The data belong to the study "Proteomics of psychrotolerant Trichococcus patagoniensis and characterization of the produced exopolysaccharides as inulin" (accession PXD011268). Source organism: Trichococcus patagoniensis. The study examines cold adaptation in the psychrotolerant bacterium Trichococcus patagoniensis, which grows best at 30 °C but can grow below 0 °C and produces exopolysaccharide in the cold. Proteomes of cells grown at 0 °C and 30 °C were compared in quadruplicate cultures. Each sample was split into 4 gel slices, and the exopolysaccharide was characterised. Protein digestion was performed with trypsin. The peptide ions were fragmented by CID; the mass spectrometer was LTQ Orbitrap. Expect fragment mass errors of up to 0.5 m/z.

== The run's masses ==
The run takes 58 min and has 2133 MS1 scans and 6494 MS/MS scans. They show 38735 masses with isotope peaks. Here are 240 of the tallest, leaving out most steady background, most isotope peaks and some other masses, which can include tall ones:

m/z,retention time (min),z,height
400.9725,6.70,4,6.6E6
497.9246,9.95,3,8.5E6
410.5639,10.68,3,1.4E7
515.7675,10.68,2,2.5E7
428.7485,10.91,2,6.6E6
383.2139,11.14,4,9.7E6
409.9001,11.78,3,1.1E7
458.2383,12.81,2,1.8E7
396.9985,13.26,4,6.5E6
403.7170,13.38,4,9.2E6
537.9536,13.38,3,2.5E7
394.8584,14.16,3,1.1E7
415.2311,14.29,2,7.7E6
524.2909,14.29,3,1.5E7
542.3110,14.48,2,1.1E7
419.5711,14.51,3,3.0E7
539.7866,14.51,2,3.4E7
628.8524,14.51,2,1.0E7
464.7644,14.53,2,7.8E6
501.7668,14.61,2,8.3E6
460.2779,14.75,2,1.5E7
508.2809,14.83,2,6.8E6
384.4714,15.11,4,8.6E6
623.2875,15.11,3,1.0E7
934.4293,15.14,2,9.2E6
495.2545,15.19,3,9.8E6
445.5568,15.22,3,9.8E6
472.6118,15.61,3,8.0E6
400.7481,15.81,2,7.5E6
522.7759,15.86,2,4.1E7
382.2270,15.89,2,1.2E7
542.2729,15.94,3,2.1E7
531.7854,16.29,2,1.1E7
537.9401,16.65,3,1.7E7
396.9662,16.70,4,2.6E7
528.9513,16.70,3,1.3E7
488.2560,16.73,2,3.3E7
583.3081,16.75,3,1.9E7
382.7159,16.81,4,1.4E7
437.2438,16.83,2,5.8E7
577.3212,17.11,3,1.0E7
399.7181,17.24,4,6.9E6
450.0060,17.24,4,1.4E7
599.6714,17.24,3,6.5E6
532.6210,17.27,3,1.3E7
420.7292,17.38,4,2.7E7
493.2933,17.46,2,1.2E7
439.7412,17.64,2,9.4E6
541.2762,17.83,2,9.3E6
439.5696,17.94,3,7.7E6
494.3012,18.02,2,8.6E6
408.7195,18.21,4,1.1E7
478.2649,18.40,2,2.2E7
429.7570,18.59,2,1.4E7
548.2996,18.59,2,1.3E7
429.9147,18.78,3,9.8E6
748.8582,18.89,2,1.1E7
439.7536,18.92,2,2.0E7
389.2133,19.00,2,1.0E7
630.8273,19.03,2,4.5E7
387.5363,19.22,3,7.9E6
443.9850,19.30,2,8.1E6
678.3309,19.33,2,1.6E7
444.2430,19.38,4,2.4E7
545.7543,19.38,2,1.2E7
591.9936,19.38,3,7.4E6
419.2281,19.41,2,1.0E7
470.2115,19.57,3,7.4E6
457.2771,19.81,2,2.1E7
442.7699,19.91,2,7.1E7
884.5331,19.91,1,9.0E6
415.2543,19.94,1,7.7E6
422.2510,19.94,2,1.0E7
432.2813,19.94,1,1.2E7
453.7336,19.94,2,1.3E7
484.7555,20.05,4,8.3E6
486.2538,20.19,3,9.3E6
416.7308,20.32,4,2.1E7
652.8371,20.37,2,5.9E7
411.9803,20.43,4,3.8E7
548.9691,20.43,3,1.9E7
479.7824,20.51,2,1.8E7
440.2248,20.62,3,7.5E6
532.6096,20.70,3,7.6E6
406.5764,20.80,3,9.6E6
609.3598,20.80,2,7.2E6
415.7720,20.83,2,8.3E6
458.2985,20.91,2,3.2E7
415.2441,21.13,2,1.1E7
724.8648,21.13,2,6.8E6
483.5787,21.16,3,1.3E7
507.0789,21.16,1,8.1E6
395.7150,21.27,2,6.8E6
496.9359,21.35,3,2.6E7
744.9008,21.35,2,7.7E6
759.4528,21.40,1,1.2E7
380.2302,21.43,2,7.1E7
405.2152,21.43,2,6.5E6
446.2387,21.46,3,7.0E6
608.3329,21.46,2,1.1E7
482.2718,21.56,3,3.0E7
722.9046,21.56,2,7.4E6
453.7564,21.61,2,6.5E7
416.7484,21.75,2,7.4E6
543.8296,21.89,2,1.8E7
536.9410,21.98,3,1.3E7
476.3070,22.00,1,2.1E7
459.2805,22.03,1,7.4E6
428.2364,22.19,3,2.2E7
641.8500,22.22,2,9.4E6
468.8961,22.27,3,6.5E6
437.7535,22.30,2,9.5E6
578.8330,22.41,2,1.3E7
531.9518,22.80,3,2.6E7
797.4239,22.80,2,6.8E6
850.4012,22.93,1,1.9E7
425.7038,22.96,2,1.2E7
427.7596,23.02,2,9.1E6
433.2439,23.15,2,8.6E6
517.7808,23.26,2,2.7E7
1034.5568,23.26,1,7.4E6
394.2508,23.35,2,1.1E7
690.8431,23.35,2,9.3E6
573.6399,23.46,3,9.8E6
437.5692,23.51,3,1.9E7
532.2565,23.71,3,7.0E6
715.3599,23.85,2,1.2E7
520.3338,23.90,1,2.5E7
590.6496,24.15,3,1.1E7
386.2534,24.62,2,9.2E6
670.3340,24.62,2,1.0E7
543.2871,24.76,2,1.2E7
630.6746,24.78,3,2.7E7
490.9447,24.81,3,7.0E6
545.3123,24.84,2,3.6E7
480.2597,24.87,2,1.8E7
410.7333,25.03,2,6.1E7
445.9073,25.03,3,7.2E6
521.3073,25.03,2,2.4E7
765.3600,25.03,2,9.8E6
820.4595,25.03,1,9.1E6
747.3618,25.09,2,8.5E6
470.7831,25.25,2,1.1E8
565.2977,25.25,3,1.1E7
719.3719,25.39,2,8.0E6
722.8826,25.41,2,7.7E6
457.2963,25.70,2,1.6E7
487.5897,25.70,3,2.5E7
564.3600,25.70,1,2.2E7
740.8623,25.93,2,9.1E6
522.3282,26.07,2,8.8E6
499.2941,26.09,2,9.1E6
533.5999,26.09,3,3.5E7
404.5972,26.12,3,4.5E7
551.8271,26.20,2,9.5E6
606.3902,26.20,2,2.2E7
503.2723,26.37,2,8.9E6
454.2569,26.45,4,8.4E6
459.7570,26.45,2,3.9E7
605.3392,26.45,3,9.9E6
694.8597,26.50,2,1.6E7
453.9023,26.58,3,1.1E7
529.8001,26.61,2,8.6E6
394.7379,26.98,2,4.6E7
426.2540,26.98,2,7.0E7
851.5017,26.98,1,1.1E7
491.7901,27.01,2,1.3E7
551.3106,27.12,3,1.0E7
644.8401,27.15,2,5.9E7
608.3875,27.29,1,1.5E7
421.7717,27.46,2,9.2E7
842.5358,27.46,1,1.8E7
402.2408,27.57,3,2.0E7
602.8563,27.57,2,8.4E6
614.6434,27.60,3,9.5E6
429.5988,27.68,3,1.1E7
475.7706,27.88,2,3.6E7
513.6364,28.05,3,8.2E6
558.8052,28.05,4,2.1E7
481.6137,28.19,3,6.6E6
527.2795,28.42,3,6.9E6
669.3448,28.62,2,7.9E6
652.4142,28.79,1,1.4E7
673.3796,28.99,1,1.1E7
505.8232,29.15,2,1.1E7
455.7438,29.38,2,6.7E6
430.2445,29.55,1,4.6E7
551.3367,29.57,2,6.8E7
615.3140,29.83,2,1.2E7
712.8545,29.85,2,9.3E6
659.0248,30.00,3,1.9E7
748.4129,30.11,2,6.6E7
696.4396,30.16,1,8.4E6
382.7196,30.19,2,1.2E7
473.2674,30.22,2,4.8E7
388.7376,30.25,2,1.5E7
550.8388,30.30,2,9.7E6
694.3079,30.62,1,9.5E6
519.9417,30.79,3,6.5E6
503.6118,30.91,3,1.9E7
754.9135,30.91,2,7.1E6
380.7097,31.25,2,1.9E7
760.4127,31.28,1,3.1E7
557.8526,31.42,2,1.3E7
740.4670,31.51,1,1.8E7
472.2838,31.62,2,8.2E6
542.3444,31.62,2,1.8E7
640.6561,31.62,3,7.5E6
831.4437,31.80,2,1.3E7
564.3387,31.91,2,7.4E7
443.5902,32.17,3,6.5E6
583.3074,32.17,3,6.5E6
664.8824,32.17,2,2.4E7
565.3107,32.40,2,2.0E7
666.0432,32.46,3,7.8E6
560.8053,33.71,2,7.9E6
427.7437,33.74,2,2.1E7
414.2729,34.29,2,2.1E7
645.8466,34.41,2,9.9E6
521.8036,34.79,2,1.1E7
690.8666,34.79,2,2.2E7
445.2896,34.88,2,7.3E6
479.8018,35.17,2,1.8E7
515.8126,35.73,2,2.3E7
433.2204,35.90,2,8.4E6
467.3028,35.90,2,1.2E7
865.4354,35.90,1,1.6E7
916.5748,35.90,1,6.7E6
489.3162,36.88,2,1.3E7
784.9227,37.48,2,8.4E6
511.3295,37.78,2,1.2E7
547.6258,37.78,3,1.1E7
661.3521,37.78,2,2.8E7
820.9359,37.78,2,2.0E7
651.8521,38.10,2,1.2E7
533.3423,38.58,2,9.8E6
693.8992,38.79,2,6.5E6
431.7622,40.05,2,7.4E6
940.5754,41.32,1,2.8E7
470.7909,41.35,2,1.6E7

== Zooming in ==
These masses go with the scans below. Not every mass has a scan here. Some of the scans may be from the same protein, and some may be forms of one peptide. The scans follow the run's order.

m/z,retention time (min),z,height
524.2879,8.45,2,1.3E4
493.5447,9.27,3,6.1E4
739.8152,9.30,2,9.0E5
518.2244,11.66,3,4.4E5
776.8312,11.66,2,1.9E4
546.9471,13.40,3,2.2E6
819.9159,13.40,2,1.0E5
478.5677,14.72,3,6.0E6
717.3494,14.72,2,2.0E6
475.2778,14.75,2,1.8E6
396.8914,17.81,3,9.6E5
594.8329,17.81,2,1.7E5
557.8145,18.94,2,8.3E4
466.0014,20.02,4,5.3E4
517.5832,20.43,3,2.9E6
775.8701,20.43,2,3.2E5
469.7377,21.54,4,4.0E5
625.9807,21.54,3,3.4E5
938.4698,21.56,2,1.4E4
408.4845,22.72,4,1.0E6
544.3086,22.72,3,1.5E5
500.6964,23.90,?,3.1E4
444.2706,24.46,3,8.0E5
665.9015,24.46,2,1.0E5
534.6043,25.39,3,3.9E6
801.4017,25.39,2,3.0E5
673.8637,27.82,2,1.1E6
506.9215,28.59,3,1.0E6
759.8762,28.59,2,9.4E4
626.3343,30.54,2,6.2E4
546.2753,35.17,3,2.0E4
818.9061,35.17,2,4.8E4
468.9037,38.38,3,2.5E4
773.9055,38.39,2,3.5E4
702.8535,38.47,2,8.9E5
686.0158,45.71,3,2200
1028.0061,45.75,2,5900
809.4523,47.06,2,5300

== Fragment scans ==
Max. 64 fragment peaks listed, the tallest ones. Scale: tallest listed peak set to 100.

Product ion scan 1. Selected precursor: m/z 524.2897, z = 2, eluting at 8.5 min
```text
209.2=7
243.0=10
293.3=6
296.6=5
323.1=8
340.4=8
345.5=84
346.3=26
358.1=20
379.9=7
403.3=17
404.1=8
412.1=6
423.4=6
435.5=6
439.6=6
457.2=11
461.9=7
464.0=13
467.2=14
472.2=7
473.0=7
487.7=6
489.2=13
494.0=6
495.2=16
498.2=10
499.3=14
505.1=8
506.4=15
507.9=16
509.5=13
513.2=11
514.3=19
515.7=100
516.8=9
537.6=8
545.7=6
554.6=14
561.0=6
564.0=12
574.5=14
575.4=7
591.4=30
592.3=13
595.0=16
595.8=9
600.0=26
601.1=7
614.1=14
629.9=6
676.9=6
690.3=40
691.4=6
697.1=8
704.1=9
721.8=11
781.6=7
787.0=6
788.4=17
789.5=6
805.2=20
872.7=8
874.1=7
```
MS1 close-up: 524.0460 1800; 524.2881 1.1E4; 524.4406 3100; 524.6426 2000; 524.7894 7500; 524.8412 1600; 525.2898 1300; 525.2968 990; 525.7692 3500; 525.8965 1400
Fragment matches: b2 = 243.0 | y5^2 = 345.5 | b3 = 358.1 | y6^2 = 403.3 | b4 = 457.2 | y7^2 = 467.2 | parent-H2O^2 = 515.7 | y4 = 591.4 | y4+i = 592.3 | y5 = 690.3 | y5+i = 691.4 | y6-NH3 = 788.4 | y6-NH3+i = 789.5 | y6 = 805.2
Top candidate: NKDVPRYR
Reliability: 98%
From: Small ribosomal subunit protein uS15 (rpsO, A0A2T5IRE1)

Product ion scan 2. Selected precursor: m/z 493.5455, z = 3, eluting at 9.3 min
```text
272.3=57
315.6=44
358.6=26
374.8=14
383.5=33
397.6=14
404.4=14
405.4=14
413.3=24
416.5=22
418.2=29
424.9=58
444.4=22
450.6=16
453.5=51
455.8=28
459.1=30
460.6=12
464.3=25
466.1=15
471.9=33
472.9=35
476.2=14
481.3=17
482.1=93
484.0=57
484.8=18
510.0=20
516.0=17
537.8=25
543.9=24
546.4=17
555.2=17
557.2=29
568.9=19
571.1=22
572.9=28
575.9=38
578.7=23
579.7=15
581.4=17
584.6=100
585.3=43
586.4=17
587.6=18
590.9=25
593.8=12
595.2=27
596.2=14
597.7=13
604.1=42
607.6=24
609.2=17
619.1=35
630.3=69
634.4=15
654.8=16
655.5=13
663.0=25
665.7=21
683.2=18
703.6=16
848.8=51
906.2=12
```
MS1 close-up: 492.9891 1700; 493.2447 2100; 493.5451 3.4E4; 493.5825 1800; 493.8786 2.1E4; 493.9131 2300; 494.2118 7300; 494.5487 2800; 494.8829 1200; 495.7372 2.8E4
Fragment matches: y2 = 272.3 | y6^2 = 315.6 | b9^2 = 424.9 | b10^2 = 453.5 | b11^2 = 482.1 | y4 = 516.0 | b12^2 = 546.4 | y5 = 572.9 | b6 = 575.9 | b13^2 = 604.1 | y6 = 630.3 | y13^2 = 654.8 | b7 = 663.0 | y14^2 = 683.2 | b10 = 906.2
Top candidate: LGGM(+15.99)SNSGEGGEDPR
Reliability: 99%
From: Glutamate synthase (NADH) large subunit (C8U37_10539, A0A2T5IMV9)

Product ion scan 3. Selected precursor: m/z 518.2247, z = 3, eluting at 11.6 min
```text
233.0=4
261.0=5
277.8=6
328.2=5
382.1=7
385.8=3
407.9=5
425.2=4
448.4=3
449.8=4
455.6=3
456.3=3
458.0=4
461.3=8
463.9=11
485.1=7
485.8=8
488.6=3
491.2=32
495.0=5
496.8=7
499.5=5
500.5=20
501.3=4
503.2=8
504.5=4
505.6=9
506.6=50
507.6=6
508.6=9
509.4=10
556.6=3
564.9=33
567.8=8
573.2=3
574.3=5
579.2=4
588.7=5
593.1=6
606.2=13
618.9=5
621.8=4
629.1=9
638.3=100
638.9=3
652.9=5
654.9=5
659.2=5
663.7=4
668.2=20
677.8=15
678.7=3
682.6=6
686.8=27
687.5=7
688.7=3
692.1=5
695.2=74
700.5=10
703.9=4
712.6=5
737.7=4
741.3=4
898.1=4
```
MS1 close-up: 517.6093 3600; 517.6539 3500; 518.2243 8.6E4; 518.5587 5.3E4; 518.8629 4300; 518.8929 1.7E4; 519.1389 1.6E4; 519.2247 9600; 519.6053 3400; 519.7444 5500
Fragment matches: y6^2 = 385.8 | b3 = 425.2 | y11^3 = 463.9 | y8-H2O^2 or y8-NH3^2 = 505.6 | b8-H2O^2 = 509.4 | y9^2 = 564.9 | y10^2 = 638.3 | y11-NH3^2 or y11-H2O^2 = 686.8 | y11^2 = 695.2
Top candidate: YNM(+15.99)TEQDHELEK
Reliability: 99%
From: Glutamate synthase (NADH) large subunit (C8U37_10539, A0A2T5IMV9)

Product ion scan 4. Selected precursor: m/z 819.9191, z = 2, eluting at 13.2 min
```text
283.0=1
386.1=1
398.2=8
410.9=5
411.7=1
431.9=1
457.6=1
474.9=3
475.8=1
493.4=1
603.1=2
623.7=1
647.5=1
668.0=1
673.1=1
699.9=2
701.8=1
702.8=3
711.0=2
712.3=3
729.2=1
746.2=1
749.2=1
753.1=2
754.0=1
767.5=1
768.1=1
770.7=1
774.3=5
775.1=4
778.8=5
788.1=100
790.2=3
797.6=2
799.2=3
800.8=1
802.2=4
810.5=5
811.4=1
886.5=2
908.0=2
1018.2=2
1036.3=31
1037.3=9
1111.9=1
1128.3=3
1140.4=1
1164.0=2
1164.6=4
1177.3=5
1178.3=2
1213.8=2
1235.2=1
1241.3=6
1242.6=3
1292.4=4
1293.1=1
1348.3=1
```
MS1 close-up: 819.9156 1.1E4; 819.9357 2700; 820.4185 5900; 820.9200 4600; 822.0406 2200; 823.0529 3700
Fragment matches: y4 = 398.2 | b5 = 474.9 | b6 = 603.1 | y8 = 753.1 | y8+i = 754.0 | y11 = 1036.3 | y11+i = 1037.3 | b12 = 1128.3 | b13 = 1241.3 | y14 = 1292.4
Top candidate: M(+15.99)AQGAKPGEGGQLPGPK
Reliability: 99%
From: Glutamate synthase (NADH) large subunit (C8U37_10539, A0A2T5IMV9)

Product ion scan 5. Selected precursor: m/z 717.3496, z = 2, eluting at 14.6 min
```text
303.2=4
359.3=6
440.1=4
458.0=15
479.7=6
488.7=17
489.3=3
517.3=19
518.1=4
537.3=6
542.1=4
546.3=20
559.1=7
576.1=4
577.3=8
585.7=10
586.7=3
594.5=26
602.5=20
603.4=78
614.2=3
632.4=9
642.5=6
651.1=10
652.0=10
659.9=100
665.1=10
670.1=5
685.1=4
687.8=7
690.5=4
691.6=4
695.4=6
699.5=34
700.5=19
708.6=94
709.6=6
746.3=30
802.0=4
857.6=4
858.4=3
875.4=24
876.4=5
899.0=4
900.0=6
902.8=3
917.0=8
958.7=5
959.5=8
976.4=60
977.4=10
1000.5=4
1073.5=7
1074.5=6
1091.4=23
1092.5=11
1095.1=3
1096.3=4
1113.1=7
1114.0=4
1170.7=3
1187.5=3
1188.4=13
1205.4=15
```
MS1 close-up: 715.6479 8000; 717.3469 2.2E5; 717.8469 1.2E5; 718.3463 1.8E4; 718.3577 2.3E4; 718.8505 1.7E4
Fragment matches: y2 = 303.2 | b4-H2O = 440.1 | b4 = 458.0 | y8^2 = 488.7 | y4 = 517.3 | b5-NH3 = 542.1 | y9^2 = 546.3 | b5 = 559.1 | y10^2 = 603.4 | y5 = 632.4 | y11^2 = 659.9 | b6-H2O = 670.1 | parent-H2O^2 = 708.6 | y6 = 746.3 | y7 = 875.4 | y7+i = 876.4 | y8-NH3 = 959.5 | y8 = 976.4 | y8+i = 977.4 | y9-H2O = 1073.5 | y9 = 1091.4 | y9+i = 1092.5 | y10-H2O = 1187.5 | y10-NH3 = 1188.4 | y10 = 1205.4
Top candidate: DLNDTENDTIKR
Reliability: 99%
From: Glutamate synthase (NADH) large subunit (C8U37_10539, A0A2T5IMV9)

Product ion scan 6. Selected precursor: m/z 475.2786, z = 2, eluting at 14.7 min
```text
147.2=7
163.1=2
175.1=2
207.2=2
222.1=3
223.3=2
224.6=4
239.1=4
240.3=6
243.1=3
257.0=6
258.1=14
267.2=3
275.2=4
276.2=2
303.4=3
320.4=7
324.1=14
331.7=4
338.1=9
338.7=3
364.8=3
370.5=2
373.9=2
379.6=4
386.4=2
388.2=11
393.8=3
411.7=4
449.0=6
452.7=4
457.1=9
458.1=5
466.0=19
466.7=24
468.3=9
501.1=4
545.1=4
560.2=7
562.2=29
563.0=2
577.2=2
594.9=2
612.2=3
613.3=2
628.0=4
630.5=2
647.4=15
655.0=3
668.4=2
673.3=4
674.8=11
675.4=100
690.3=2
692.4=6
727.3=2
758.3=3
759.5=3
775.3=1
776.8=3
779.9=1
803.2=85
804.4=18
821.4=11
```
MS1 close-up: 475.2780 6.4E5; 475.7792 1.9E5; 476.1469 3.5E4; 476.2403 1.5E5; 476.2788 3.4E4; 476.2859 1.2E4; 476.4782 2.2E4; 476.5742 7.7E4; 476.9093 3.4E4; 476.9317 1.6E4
Fragment matches: y1 = 147.2 | y2-NH3 = 258.1 | y2 = 275.2 | y3 = 388.2 | b4 = 562.2 | b4+i = 563.0 | y5 = 630.5 | a5 = 647.4 | b5 = 675.4 | b6 = 803.2 | b6+i = 804.4
Top candidate: YRELIQK
Reliability: 99%
From: Small ribosomal subunit protein uS15 (rpsO, A0A2T5IRE1)

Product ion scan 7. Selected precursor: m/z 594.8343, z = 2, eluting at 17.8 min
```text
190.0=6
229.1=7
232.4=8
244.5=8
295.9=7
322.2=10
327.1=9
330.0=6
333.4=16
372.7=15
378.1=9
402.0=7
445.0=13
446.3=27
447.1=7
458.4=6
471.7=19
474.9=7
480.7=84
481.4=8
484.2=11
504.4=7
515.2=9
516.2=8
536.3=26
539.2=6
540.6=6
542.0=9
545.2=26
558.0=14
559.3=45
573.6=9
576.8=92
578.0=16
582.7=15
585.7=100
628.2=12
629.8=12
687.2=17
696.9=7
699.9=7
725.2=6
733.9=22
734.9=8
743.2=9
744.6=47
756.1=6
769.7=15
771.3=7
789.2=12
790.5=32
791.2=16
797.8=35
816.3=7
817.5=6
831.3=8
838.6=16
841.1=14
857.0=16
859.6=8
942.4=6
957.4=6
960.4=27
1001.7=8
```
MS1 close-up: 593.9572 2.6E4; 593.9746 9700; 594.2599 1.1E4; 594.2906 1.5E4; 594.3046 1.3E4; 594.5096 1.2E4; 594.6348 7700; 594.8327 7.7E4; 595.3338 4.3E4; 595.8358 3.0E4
Fragment matches: b2 = 229.1 | b3 = 330.0 | y3 = 333.4 | b4 = 445.0 | y4 = 446.3 | y9^2 = 480.7 | b5-H2O = 484.2 | y10^2 = 545.2 | y5 = 559.3 | parent-H2O^2 = 585.7 | y6 = 687.2 | b7-H2O = 725.2 | b7 = 743.2 | y7 = 744.6 | y8 = 859.6 | y9-H2O = 942.4 | b9 = 957.4 | y9 = 960.4
Top candidate: VETDGKLLTGR
Reliability: 99%
From: Glutamate synthase (NADH) large subunit (C8U37_10539, A0A2T5IMV9)

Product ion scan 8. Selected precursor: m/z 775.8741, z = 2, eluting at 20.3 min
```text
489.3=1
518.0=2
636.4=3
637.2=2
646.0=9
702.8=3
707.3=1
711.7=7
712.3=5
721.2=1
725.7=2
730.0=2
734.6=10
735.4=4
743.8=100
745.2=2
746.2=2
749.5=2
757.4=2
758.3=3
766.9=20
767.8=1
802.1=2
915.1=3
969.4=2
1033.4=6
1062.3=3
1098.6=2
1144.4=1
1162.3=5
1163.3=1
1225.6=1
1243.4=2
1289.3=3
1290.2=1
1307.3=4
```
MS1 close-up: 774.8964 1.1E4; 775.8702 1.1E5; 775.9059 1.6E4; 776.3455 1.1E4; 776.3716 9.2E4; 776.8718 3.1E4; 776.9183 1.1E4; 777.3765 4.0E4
Fragment matches: y11^2 = 646.0 | y7 = 749.5 | parent-H2O^2 = 766.9 | b7 = 915.1 | y9 = 1033.4 | b8 = 1062.3 | y10 = 1162.3 | b11-H2O = 1289.3 | b11-H2O+i = 1290.2 | b11 = 1307.3
Top candidate: M(+15.99)LQEHM(+15.99)IFTGSPK
Reliability: 99%
From: Glutamate synthase (NADH) large subunit (C8U37_10539, A0A2T5IMV9)

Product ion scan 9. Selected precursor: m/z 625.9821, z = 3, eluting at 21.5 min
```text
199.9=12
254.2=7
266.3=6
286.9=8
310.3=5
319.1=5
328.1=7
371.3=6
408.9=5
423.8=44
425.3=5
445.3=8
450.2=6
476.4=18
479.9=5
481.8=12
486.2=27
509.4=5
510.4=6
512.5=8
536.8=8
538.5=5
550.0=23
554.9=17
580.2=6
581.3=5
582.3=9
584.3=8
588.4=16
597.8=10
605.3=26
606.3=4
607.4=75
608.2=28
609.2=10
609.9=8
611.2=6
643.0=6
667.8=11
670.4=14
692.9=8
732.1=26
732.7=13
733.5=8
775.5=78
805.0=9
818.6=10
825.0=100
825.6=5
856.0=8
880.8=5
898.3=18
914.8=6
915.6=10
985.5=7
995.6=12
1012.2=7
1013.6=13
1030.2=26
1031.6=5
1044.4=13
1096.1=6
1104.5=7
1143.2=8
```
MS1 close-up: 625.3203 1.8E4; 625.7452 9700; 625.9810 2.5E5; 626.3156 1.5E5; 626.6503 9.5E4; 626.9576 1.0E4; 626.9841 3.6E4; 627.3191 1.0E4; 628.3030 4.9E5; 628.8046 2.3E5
Fragment matches: b3-NH3 = 310.3 | y7^2 = 423.8 | y4 = 476.4 | y15^3 or y5-NH3 = 588.4 | y5 = 605.3 | y5+i = 606.3 | y11^2 = 667.8 | y12^2 = 732.1 | y13^2 = 775.5 | y14^2 = 825.0 | b8 = 915.6
Top candidate: NLVSEKEDDLKEETAR
Reliability: 99%
From: BREX system P-loop protein BrxC (C8U37_11465, A0A2T5IHR1)

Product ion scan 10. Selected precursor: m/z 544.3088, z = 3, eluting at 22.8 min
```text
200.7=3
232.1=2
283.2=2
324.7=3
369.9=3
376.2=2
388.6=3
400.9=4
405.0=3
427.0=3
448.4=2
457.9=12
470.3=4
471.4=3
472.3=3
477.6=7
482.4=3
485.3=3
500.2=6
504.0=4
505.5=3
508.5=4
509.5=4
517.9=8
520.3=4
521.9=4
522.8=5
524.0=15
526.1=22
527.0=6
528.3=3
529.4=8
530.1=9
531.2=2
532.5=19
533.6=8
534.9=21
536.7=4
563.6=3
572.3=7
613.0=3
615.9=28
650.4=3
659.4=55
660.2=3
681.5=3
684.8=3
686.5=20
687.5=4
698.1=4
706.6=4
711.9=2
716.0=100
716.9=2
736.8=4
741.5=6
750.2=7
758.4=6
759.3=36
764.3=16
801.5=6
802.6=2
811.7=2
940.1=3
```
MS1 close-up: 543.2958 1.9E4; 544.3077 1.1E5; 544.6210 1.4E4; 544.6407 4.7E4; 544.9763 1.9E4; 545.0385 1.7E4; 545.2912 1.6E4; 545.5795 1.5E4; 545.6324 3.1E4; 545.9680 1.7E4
Fragment matches: b5-H2O = 470.3 | y10^2 = 572.3 | y11^2 = 615.9 | y12^2 = 659.4 | y13^2 = 716.0 | y14^2 = 759.3
Top candidate: LSLSSANADEVIKKR
Reliability: 90%
From: BREX system P-loop protein BrxC (C8U37_11465, A0A2T5IHR1)

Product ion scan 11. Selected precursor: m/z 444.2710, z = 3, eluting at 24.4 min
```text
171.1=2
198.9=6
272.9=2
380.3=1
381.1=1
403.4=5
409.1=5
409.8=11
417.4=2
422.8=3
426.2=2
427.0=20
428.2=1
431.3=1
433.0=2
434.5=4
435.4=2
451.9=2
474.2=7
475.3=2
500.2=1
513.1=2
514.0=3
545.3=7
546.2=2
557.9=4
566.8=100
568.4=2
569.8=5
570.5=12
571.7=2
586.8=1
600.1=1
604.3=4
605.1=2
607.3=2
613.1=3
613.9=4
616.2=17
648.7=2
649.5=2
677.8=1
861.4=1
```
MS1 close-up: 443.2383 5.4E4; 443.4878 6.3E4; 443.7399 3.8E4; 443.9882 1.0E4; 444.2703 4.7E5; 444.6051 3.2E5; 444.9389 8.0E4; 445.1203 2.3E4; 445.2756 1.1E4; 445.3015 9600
Fragment matches: a2 = 171.1 | y11-H2O^2 = 557.9 | y11^2 = 566.8 | y5 = 604.3 | y5+i = 605.1 | y12^2 = 616.2
Top candidate: VVGTIIGSEISKK
Reliability: 90%
From: Glutamate synthase (NADH) large subunit (C8U37_10539, A0A2T5IMV9)

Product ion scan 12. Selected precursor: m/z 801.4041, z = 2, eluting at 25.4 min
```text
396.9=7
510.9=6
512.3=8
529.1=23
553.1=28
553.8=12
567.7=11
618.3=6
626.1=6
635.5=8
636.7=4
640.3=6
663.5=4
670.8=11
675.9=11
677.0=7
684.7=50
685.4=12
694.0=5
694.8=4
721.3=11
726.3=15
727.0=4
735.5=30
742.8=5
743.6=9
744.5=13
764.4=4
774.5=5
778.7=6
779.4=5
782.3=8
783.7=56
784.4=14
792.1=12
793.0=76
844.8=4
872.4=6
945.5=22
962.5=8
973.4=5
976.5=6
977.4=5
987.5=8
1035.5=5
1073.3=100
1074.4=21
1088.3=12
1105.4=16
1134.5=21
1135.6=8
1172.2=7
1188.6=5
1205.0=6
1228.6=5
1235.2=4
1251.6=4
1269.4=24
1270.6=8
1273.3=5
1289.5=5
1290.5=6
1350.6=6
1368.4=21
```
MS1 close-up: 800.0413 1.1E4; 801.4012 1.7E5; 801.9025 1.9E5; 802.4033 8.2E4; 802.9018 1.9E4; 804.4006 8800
Fragment matches: y5 = 529.1 | y9^2 = 553.1 | b5 = 626.1 | y6-NH3 = 640.3 | b11^2 or y11^2 = 684.7 | b6 = 782.3 | parent-H2O^2 = 792.1 | parent-NH3^2 = 793.0 | y8 = 976.5 | b8 = 1073.3 | b8+i = 1074.4 | y9 = 1105.4 | b10-H2O = 1251.6 | b10 = 1269.4 | b10+i = 1270.6 | b11 = 1368.4
Top candidate: YAFDERYKPVVTN
Reliability: 99%
From: Glutamate synthase (NADH) large subunit (C8U37_10539, A0A2T5IMV9)

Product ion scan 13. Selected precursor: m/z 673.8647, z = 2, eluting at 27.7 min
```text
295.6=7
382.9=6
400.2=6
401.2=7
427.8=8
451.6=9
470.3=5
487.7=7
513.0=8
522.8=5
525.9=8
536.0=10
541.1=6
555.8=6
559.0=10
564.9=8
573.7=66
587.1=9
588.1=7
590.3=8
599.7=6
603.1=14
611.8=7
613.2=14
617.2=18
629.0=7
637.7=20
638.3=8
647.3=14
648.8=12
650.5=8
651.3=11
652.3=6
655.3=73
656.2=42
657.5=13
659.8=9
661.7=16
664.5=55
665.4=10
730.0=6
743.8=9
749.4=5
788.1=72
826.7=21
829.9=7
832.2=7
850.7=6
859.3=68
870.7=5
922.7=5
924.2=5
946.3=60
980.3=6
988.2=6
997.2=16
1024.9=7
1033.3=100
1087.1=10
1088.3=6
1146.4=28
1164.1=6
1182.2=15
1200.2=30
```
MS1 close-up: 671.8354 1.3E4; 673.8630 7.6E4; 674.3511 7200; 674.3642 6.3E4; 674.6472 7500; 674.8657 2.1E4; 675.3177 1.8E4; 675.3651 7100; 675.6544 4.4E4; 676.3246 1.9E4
Fragment matches: b4 = 401.2 | b6-H2O = 541.1 | b6 = 559.0 | y11^2 = 573.7 | y5 = 603.1 | y12^2 = 617.2 | parent-H2O^2 = 664.5 | y7 = 788.1 | y8 = 859.3 | y9 = 946.3 | b10 = 988.2 | y10 = 1033.3 | y11 = 1146.4
Top candidate: LSLSSANADEVIK
Reliability: 99%
From: BREX system P-loop protein BrxC (C8U37_11465, A0A2T5IHR1)

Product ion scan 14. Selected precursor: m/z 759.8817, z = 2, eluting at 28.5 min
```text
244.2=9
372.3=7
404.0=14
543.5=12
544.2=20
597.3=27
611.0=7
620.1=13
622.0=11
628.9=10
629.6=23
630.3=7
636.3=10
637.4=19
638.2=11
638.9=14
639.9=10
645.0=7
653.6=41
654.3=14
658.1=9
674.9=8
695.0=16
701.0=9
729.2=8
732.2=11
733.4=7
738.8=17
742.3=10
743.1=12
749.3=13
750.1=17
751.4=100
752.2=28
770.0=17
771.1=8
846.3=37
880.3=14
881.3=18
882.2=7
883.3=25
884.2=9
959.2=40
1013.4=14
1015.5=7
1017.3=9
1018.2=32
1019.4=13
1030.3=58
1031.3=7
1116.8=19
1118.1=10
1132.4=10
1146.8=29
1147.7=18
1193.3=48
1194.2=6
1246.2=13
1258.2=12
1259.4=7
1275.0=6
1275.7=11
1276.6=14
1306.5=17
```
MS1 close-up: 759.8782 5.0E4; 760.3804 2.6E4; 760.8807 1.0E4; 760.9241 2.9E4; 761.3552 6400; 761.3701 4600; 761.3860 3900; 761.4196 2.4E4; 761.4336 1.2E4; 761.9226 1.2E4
Relative to scan 8, the neutral mass is about 31.98 Da lighter. Shared peaks include scan 8's y7. Moved by the same mass: that scan's b7 to 883.3, b8 to 1030.3.
Fragment matches: y2 = 244.2 | a5 = 611.0 | b5-NH3 = 622.0 | y6 = 636.3 | y7 = 749.3 | y8 = 880.3 | b7 = 883.3 | b7+i = 884.2 | b8-NH3 = 1013.4 | y9 = 1017.3 | b8 = 1030.3 | b8+i = 1031.3
Top candidate: MLQEHMIFTGSPK
Reliability: 99%
From: Glutamate synthase (NADH) large subunit (C8U37_10539, A0A2T5IMV9)

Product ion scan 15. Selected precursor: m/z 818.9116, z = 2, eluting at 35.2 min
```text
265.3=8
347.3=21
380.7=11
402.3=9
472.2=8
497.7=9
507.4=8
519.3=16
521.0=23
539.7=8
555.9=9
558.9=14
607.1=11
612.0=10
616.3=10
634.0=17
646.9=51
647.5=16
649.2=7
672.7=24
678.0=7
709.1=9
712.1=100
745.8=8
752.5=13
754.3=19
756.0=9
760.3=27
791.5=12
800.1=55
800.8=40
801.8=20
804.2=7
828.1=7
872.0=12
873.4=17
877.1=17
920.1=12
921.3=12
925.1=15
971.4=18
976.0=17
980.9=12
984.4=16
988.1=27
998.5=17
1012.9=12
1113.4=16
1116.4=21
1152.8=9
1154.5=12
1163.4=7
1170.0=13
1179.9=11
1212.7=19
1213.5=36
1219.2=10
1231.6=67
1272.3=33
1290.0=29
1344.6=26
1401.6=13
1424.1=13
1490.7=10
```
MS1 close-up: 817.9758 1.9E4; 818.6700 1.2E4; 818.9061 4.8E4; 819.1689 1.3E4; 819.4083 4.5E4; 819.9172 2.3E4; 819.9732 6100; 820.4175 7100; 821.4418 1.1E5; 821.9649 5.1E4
Fragment matches: a2 = 265.3 | y3 = 347.3 | y7^2 = 380.7 | y5 = 519.3 | b4 = 521.0 | y10^2 = 558.9 | y11^2 = 616.3 | y6 = 646.9 | b5 = 649.2 | y12^2 = 672.7 | y7 = 760.3 | y8 = 873.4 | b7 = 877.1 | y9-NH3 = 971.4 | y10 = 1116.4 | y11 = 1231.6 | y12 = 1344.6 | b12-H2O = 1401.6 | b13 = 1490.7
Top candidate: YEIDQDLLQTAEAK
Reliability: 99%
From: BREX system P-loop protein BrxC (C8U37_11465, A0A2T5IHR1)

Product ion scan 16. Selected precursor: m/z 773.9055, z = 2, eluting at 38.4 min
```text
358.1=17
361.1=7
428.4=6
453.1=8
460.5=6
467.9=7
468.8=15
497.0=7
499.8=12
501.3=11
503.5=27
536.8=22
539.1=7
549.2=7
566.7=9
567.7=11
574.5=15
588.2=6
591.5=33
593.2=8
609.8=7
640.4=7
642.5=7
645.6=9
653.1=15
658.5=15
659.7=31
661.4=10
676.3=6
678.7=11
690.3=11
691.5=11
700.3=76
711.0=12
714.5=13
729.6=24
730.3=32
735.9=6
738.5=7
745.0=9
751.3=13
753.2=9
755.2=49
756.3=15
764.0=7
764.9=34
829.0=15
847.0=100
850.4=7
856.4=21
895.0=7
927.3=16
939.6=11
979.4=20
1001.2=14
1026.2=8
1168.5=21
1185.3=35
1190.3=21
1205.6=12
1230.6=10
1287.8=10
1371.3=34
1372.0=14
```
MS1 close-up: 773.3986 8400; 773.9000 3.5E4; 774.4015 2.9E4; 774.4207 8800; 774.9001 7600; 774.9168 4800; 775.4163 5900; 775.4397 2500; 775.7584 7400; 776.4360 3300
Fragment matches: y3 = 361.1 | b5-H2O = 549.2 | y5 = 591.5 | y11^2 = 659.7 | y6 = 690.3 | y7 = 850.4 | b7 = 856.4 | y8 = 979.4 | b10-NH3 = 1168.5 | y10 = 1205.6
Top candidate: LNIILEC(+57.02)VETGER selected as M+1
Reliability: 99%
From: Large ribosomal subunit protein bL33 (rpmG, A0A2T5IQ46)

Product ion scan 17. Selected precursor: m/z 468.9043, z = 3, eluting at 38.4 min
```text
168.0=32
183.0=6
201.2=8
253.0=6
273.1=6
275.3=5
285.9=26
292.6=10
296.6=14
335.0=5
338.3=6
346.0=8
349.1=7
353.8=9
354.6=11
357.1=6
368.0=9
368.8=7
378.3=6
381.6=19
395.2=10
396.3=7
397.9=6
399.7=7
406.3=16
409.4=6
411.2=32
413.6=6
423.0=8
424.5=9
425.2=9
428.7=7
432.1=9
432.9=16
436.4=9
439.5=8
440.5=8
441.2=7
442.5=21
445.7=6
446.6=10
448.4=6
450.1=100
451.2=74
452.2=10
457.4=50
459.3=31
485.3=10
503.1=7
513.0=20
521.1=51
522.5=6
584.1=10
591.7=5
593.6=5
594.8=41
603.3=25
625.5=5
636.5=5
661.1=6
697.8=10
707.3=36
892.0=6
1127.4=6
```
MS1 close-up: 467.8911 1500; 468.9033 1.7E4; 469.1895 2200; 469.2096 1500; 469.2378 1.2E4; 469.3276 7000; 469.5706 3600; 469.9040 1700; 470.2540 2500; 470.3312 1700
Fragment matches: b2-NH3 = 183.0 | b6^2 = 292.6 | y3 = 406.3 | y6^2 = 411.2 | b8^2 = 442.5 | y7^2 = 446.6 | a5 = 485.3 | b5 = 513.0 | y4 = 521.1 | b6 = 584.1 | y10^2 = 603.3 | y5 = 707.3 | b10 = 1127.4
Top candidate: AQSILANWDQMK
Reliability: 99%
From: Glutamate synthase (NADH) large subunit (C8U37_10539, A0A2T5IMV9)

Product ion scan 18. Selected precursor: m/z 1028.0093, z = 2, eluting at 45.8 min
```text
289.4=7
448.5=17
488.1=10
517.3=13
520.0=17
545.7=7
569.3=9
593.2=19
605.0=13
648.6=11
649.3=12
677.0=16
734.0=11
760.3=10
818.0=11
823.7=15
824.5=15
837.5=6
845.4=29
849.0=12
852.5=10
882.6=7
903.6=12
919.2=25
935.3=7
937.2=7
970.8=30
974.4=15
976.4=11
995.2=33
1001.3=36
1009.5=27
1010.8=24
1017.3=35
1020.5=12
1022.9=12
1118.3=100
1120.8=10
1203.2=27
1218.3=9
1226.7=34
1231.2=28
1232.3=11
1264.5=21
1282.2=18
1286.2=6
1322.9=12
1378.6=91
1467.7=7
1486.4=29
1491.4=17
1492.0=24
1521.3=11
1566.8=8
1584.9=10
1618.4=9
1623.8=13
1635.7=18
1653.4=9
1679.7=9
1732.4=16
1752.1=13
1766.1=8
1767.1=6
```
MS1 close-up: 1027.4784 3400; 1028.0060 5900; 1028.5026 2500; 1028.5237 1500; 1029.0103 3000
Fragment matches: y4 = 517.3 | a6 = 649.3 | b6 = 677.0 | b8-H2O = 919.2 | b8 = 937.2 | y8 = 1017.3 | b9-H2O = 1020.5 | y9 = 1118.3 | y10 = 1231.2 | y10+i = 1232.3 | b11-NH3 = 1264.5 | y11 = 1378.6 | y12 = 1491.4 | b14-H2O = 1635.7 | b14 = 1653.4
Top candidate: TGLEYLFLTNEEQDINR
Reliability: 99%
From: BREX system P-loop protein BrxC (C8U37_11465, A0A2T5IHR1)

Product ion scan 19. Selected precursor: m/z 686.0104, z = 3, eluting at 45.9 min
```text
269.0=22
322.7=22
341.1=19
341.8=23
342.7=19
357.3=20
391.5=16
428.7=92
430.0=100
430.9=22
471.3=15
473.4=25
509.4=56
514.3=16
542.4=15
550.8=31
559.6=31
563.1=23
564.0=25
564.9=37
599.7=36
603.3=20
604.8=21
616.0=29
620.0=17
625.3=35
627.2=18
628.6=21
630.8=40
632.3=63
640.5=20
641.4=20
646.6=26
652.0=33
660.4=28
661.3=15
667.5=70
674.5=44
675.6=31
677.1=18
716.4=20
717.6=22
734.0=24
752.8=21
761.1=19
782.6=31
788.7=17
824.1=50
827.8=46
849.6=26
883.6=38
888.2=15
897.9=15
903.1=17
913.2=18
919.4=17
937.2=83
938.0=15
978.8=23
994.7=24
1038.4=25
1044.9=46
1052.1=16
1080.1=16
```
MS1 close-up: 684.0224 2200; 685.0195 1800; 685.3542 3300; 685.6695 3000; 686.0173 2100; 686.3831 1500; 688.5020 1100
Fragment matches: y8^2 = 509.4 | y9^2 = 559.6 | b11-H2O^2 = 632.3 | y13^2 or b14^2 = 827.8 | b9 = 1038.4
Top candidate: TGLEYLFLTNEEQDINR selected as M+1
Reliability: 70%
From: BREX system P-loop protein BrxC (C8U37_11465, A0A2T5IHR1), if the peptide is right

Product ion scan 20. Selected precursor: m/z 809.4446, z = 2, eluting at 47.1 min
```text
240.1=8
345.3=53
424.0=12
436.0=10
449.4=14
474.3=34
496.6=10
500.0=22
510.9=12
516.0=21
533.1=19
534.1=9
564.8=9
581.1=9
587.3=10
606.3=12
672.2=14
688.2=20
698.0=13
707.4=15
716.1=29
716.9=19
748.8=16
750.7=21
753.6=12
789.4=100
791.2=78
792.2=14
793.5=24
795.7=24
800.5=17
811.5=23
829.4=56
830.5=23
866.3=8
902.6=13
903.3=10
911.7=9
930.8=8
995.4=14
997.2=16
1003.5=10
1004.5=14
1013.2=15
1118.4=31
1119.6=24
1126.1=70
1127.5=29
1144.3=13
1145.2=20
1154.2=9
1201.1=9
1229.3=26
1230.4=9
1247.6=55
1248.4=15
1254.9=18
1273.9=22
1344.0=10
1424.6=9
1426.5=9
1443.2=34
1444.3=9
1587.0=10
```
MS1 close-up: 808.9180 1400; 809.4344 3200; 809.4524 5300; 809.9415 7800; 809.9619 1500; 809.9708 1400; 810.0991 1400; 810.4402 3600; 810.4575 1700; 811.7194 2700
Fragment matches: b3-H2O = 240.1 | y3 = 345.3 | y4 = 474.3 | b5 = 500.0 | y5 = 587.3 | y6 = 688.2 | y7 = 789.4 | parent-H2O^2 = 800.5 | b8-H2O = 811.5 | b8 = 829.4 | b8+i = 830.5 | y8 = 902.6 | y9 = 1003.5 | y10 = 1118.4 | y10+i = 1119.6 | y11 = 1247.6 | y11+i = 1248.4
Top candidate: VSALEDTITTIEAVR
Reliability: 99%
From: BREX system P-loop protein BrxC (C8U37_11465, A0A2T5IHR1)

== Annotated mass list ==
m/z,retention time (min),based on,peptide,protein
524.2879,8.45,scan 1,NKDVPRYR,rpsO
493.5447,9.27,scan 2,LGGM(+15.99)SNSGEGGEDPR,Glutamate synthase (NADH) large subunit (A0A2T5IMV9)
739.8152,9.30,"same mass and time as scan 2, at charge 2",LGGM(+15.99)SNSGEGGEDPR,Glutamate synthase (NADH) large subunit (A0A2T5IMV9)
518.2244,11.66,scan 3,YNM(+15.99)TEQDHELEK,Glutamate synthase (NADH) large subunit (A0A2T5IMV9)
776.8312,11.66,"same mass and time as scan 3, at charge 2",YNM(+15.99)TEQDHELEK,Glutamate synthase (NADH) large subunit (A0A2T5IMV9)
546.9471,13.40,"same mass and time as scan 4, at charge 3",M(+15.99)AQGAKPGEGGQLPGPK,Glutamate synthase (NADH) large subunit (A0A2T5IMV9)
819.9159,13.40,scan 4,M(+15.99)AQGAKPGEGGQLPGPK,Glutamate synthase (NADH) large subunit (A0A2T5IMV9)
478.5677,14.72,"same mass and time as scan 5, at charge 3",DLNDTENDTIKR,Glutamate synthase (NADH) large subunit (A0A2T5IMV9)
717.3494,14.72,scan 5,DLNDTENDTIKR,Glutamate synthase (NADH) large subunit (A0A2T5IMV9)
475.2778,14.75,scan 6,YRELIQK,rpsO
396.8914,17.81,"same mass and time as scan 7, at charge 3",VETDGKLLTGR,Glutamate synthase (NADH) large subunit (A0A2T5IMV9)
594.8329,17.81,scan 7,VETDGKLLTGR,Glutamate synthase (NADH) large subunit (A0A2T5IMV9)
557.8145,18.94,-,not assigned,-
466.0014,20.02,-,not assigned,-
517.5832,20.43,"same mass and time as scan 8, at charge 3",M(+15.99)LQEHM(+15.99)IFTGSPK,Glutamate synthase (NADH) large subunit (A0A2T5IMV9)
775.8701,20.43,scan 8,M(+15.99)LQEHM(+15.99)IFTGSPK,Glutamate synthase (NADH) large subunit (A0A2T5IMV9)
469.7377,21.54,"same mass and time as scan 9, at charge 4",NLVSEKEDDLKEETAR,BREX system P-loop protein BrxC (A0A2T5IHR1)
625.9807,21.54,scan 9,NLVSEKEDDLKEETAR,BREX system P-loop protein BrxC (A0A2T5IHR1)
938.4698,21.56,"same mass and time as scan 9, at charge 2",NLVSEKEDDLKEETAR,BREX system P-loop protein BrxC (A0A2T5IHR1)
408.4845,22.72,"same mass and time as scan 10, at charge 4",LSLSSANADEVIKKR,BREX system P-loop protein BrxC (A0A2T5IHR1)
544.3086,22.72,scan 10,LSLSSANADEVIKKR,BREX system P-loop protein BrxC (A0A2T5IHR1)
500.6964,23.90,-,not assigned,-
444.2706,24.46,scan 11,VVGTIIGSEISKK,Glutamate synthase (NADH) large subunit (A0A2T5IMV9)
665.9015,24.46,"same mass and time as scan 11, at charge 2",VVGTIIGSEISKK,Glutamate synthase (NADH) large subunit (A0A2T5IMV9)
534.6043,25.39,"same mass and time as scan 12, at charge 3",YAFDERYKPVVTN,Glutamate synthase (NADH) large subunit (A0A2T5IMV9)
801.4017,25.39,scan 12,YAFDERYKPVVTN,Glutamate synthase (NADH) large subunit (A0A2T5IMV9)
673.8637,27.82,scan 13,LSLSSANADEVIK,BREX system P-loop protein BrxC (A0A2T5IHR1)
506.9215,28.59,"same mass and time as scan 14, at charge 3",MLQEHMIFTGSPK,Glutamate synthase (NADH) large subunit (A0A2T5IMV9)
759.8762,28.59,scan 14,MLQEHMIFTGSPK,Glutamate synthase (NADH) large subunit (A0A2T5IMV9)
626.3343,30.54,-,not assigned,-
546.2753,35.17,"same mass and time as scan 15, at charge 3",YEIDQDLLQTAEAK,BREX system P-loop protein BrxC (A0A2T5IHR1)
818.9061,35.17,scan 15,YEIDQDLLQTAEAK,BREX system P-loop protein BrxC (A0A2T5IHR1)
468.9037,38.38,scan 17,AQSILANWDQMK,Glutamate synthase (NADH) large subunit (A0A2T5IMV9)
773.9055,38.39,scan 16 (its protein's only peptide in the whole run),LNIILEC(+57.02)VETGER selected as M+1,rpmG (rests on one peptide)
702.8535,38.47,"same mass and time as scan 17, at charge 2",AQSILANWDQMK,Glutamate synthase (NADH) large subunit (A0A2T5IMV9)
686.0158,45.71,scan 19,TGLEYLFLTNEEQDINR selected as M+1 (uncertain),"BREX system P-loop protein BrxC (A0A2T5IHR1), if the peptide is right"
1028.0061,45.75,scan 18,TGLEYLFLTNEEQDINR,BREX system P-loop protein BrxC (A0A2T5IHR1)
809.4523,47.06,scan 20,VSALEDTITTIEAVR,BREX system P-loop protein BrxC (A0A2T5IHR1)

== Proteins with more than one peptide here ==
- Scans 1 and 6: 2 peptides of Small ribosomal subunit protein uS15 (rpsO, A0A2T5IRE1). These scans cover residues 72-84 of its 89 residues.
- Scans 2, 3, 4, 5, 7, 8, 11, 12, 14 and 17: 9 peptides of Glutamate synthase (NADH) large subunit (C8U37_10539, A0A2T5IMV9). These scans cover residues 906-920, 960-976, 1095-1105, 1228-1239, 1272-1284, 1443-1479 and 1513-1525 of its 1525 residues.
- Scans 9, 10, 13, 15, 18 and 20: 6 peptides of BREX system P-loop protein BrxC (C8U37_11465, A0A2T5IHR1). These scans cover residues 328-342, 538-554, 887-902, 990-1003 and 1055-1069 of its 1206 residues. Scan 19 may belong here too.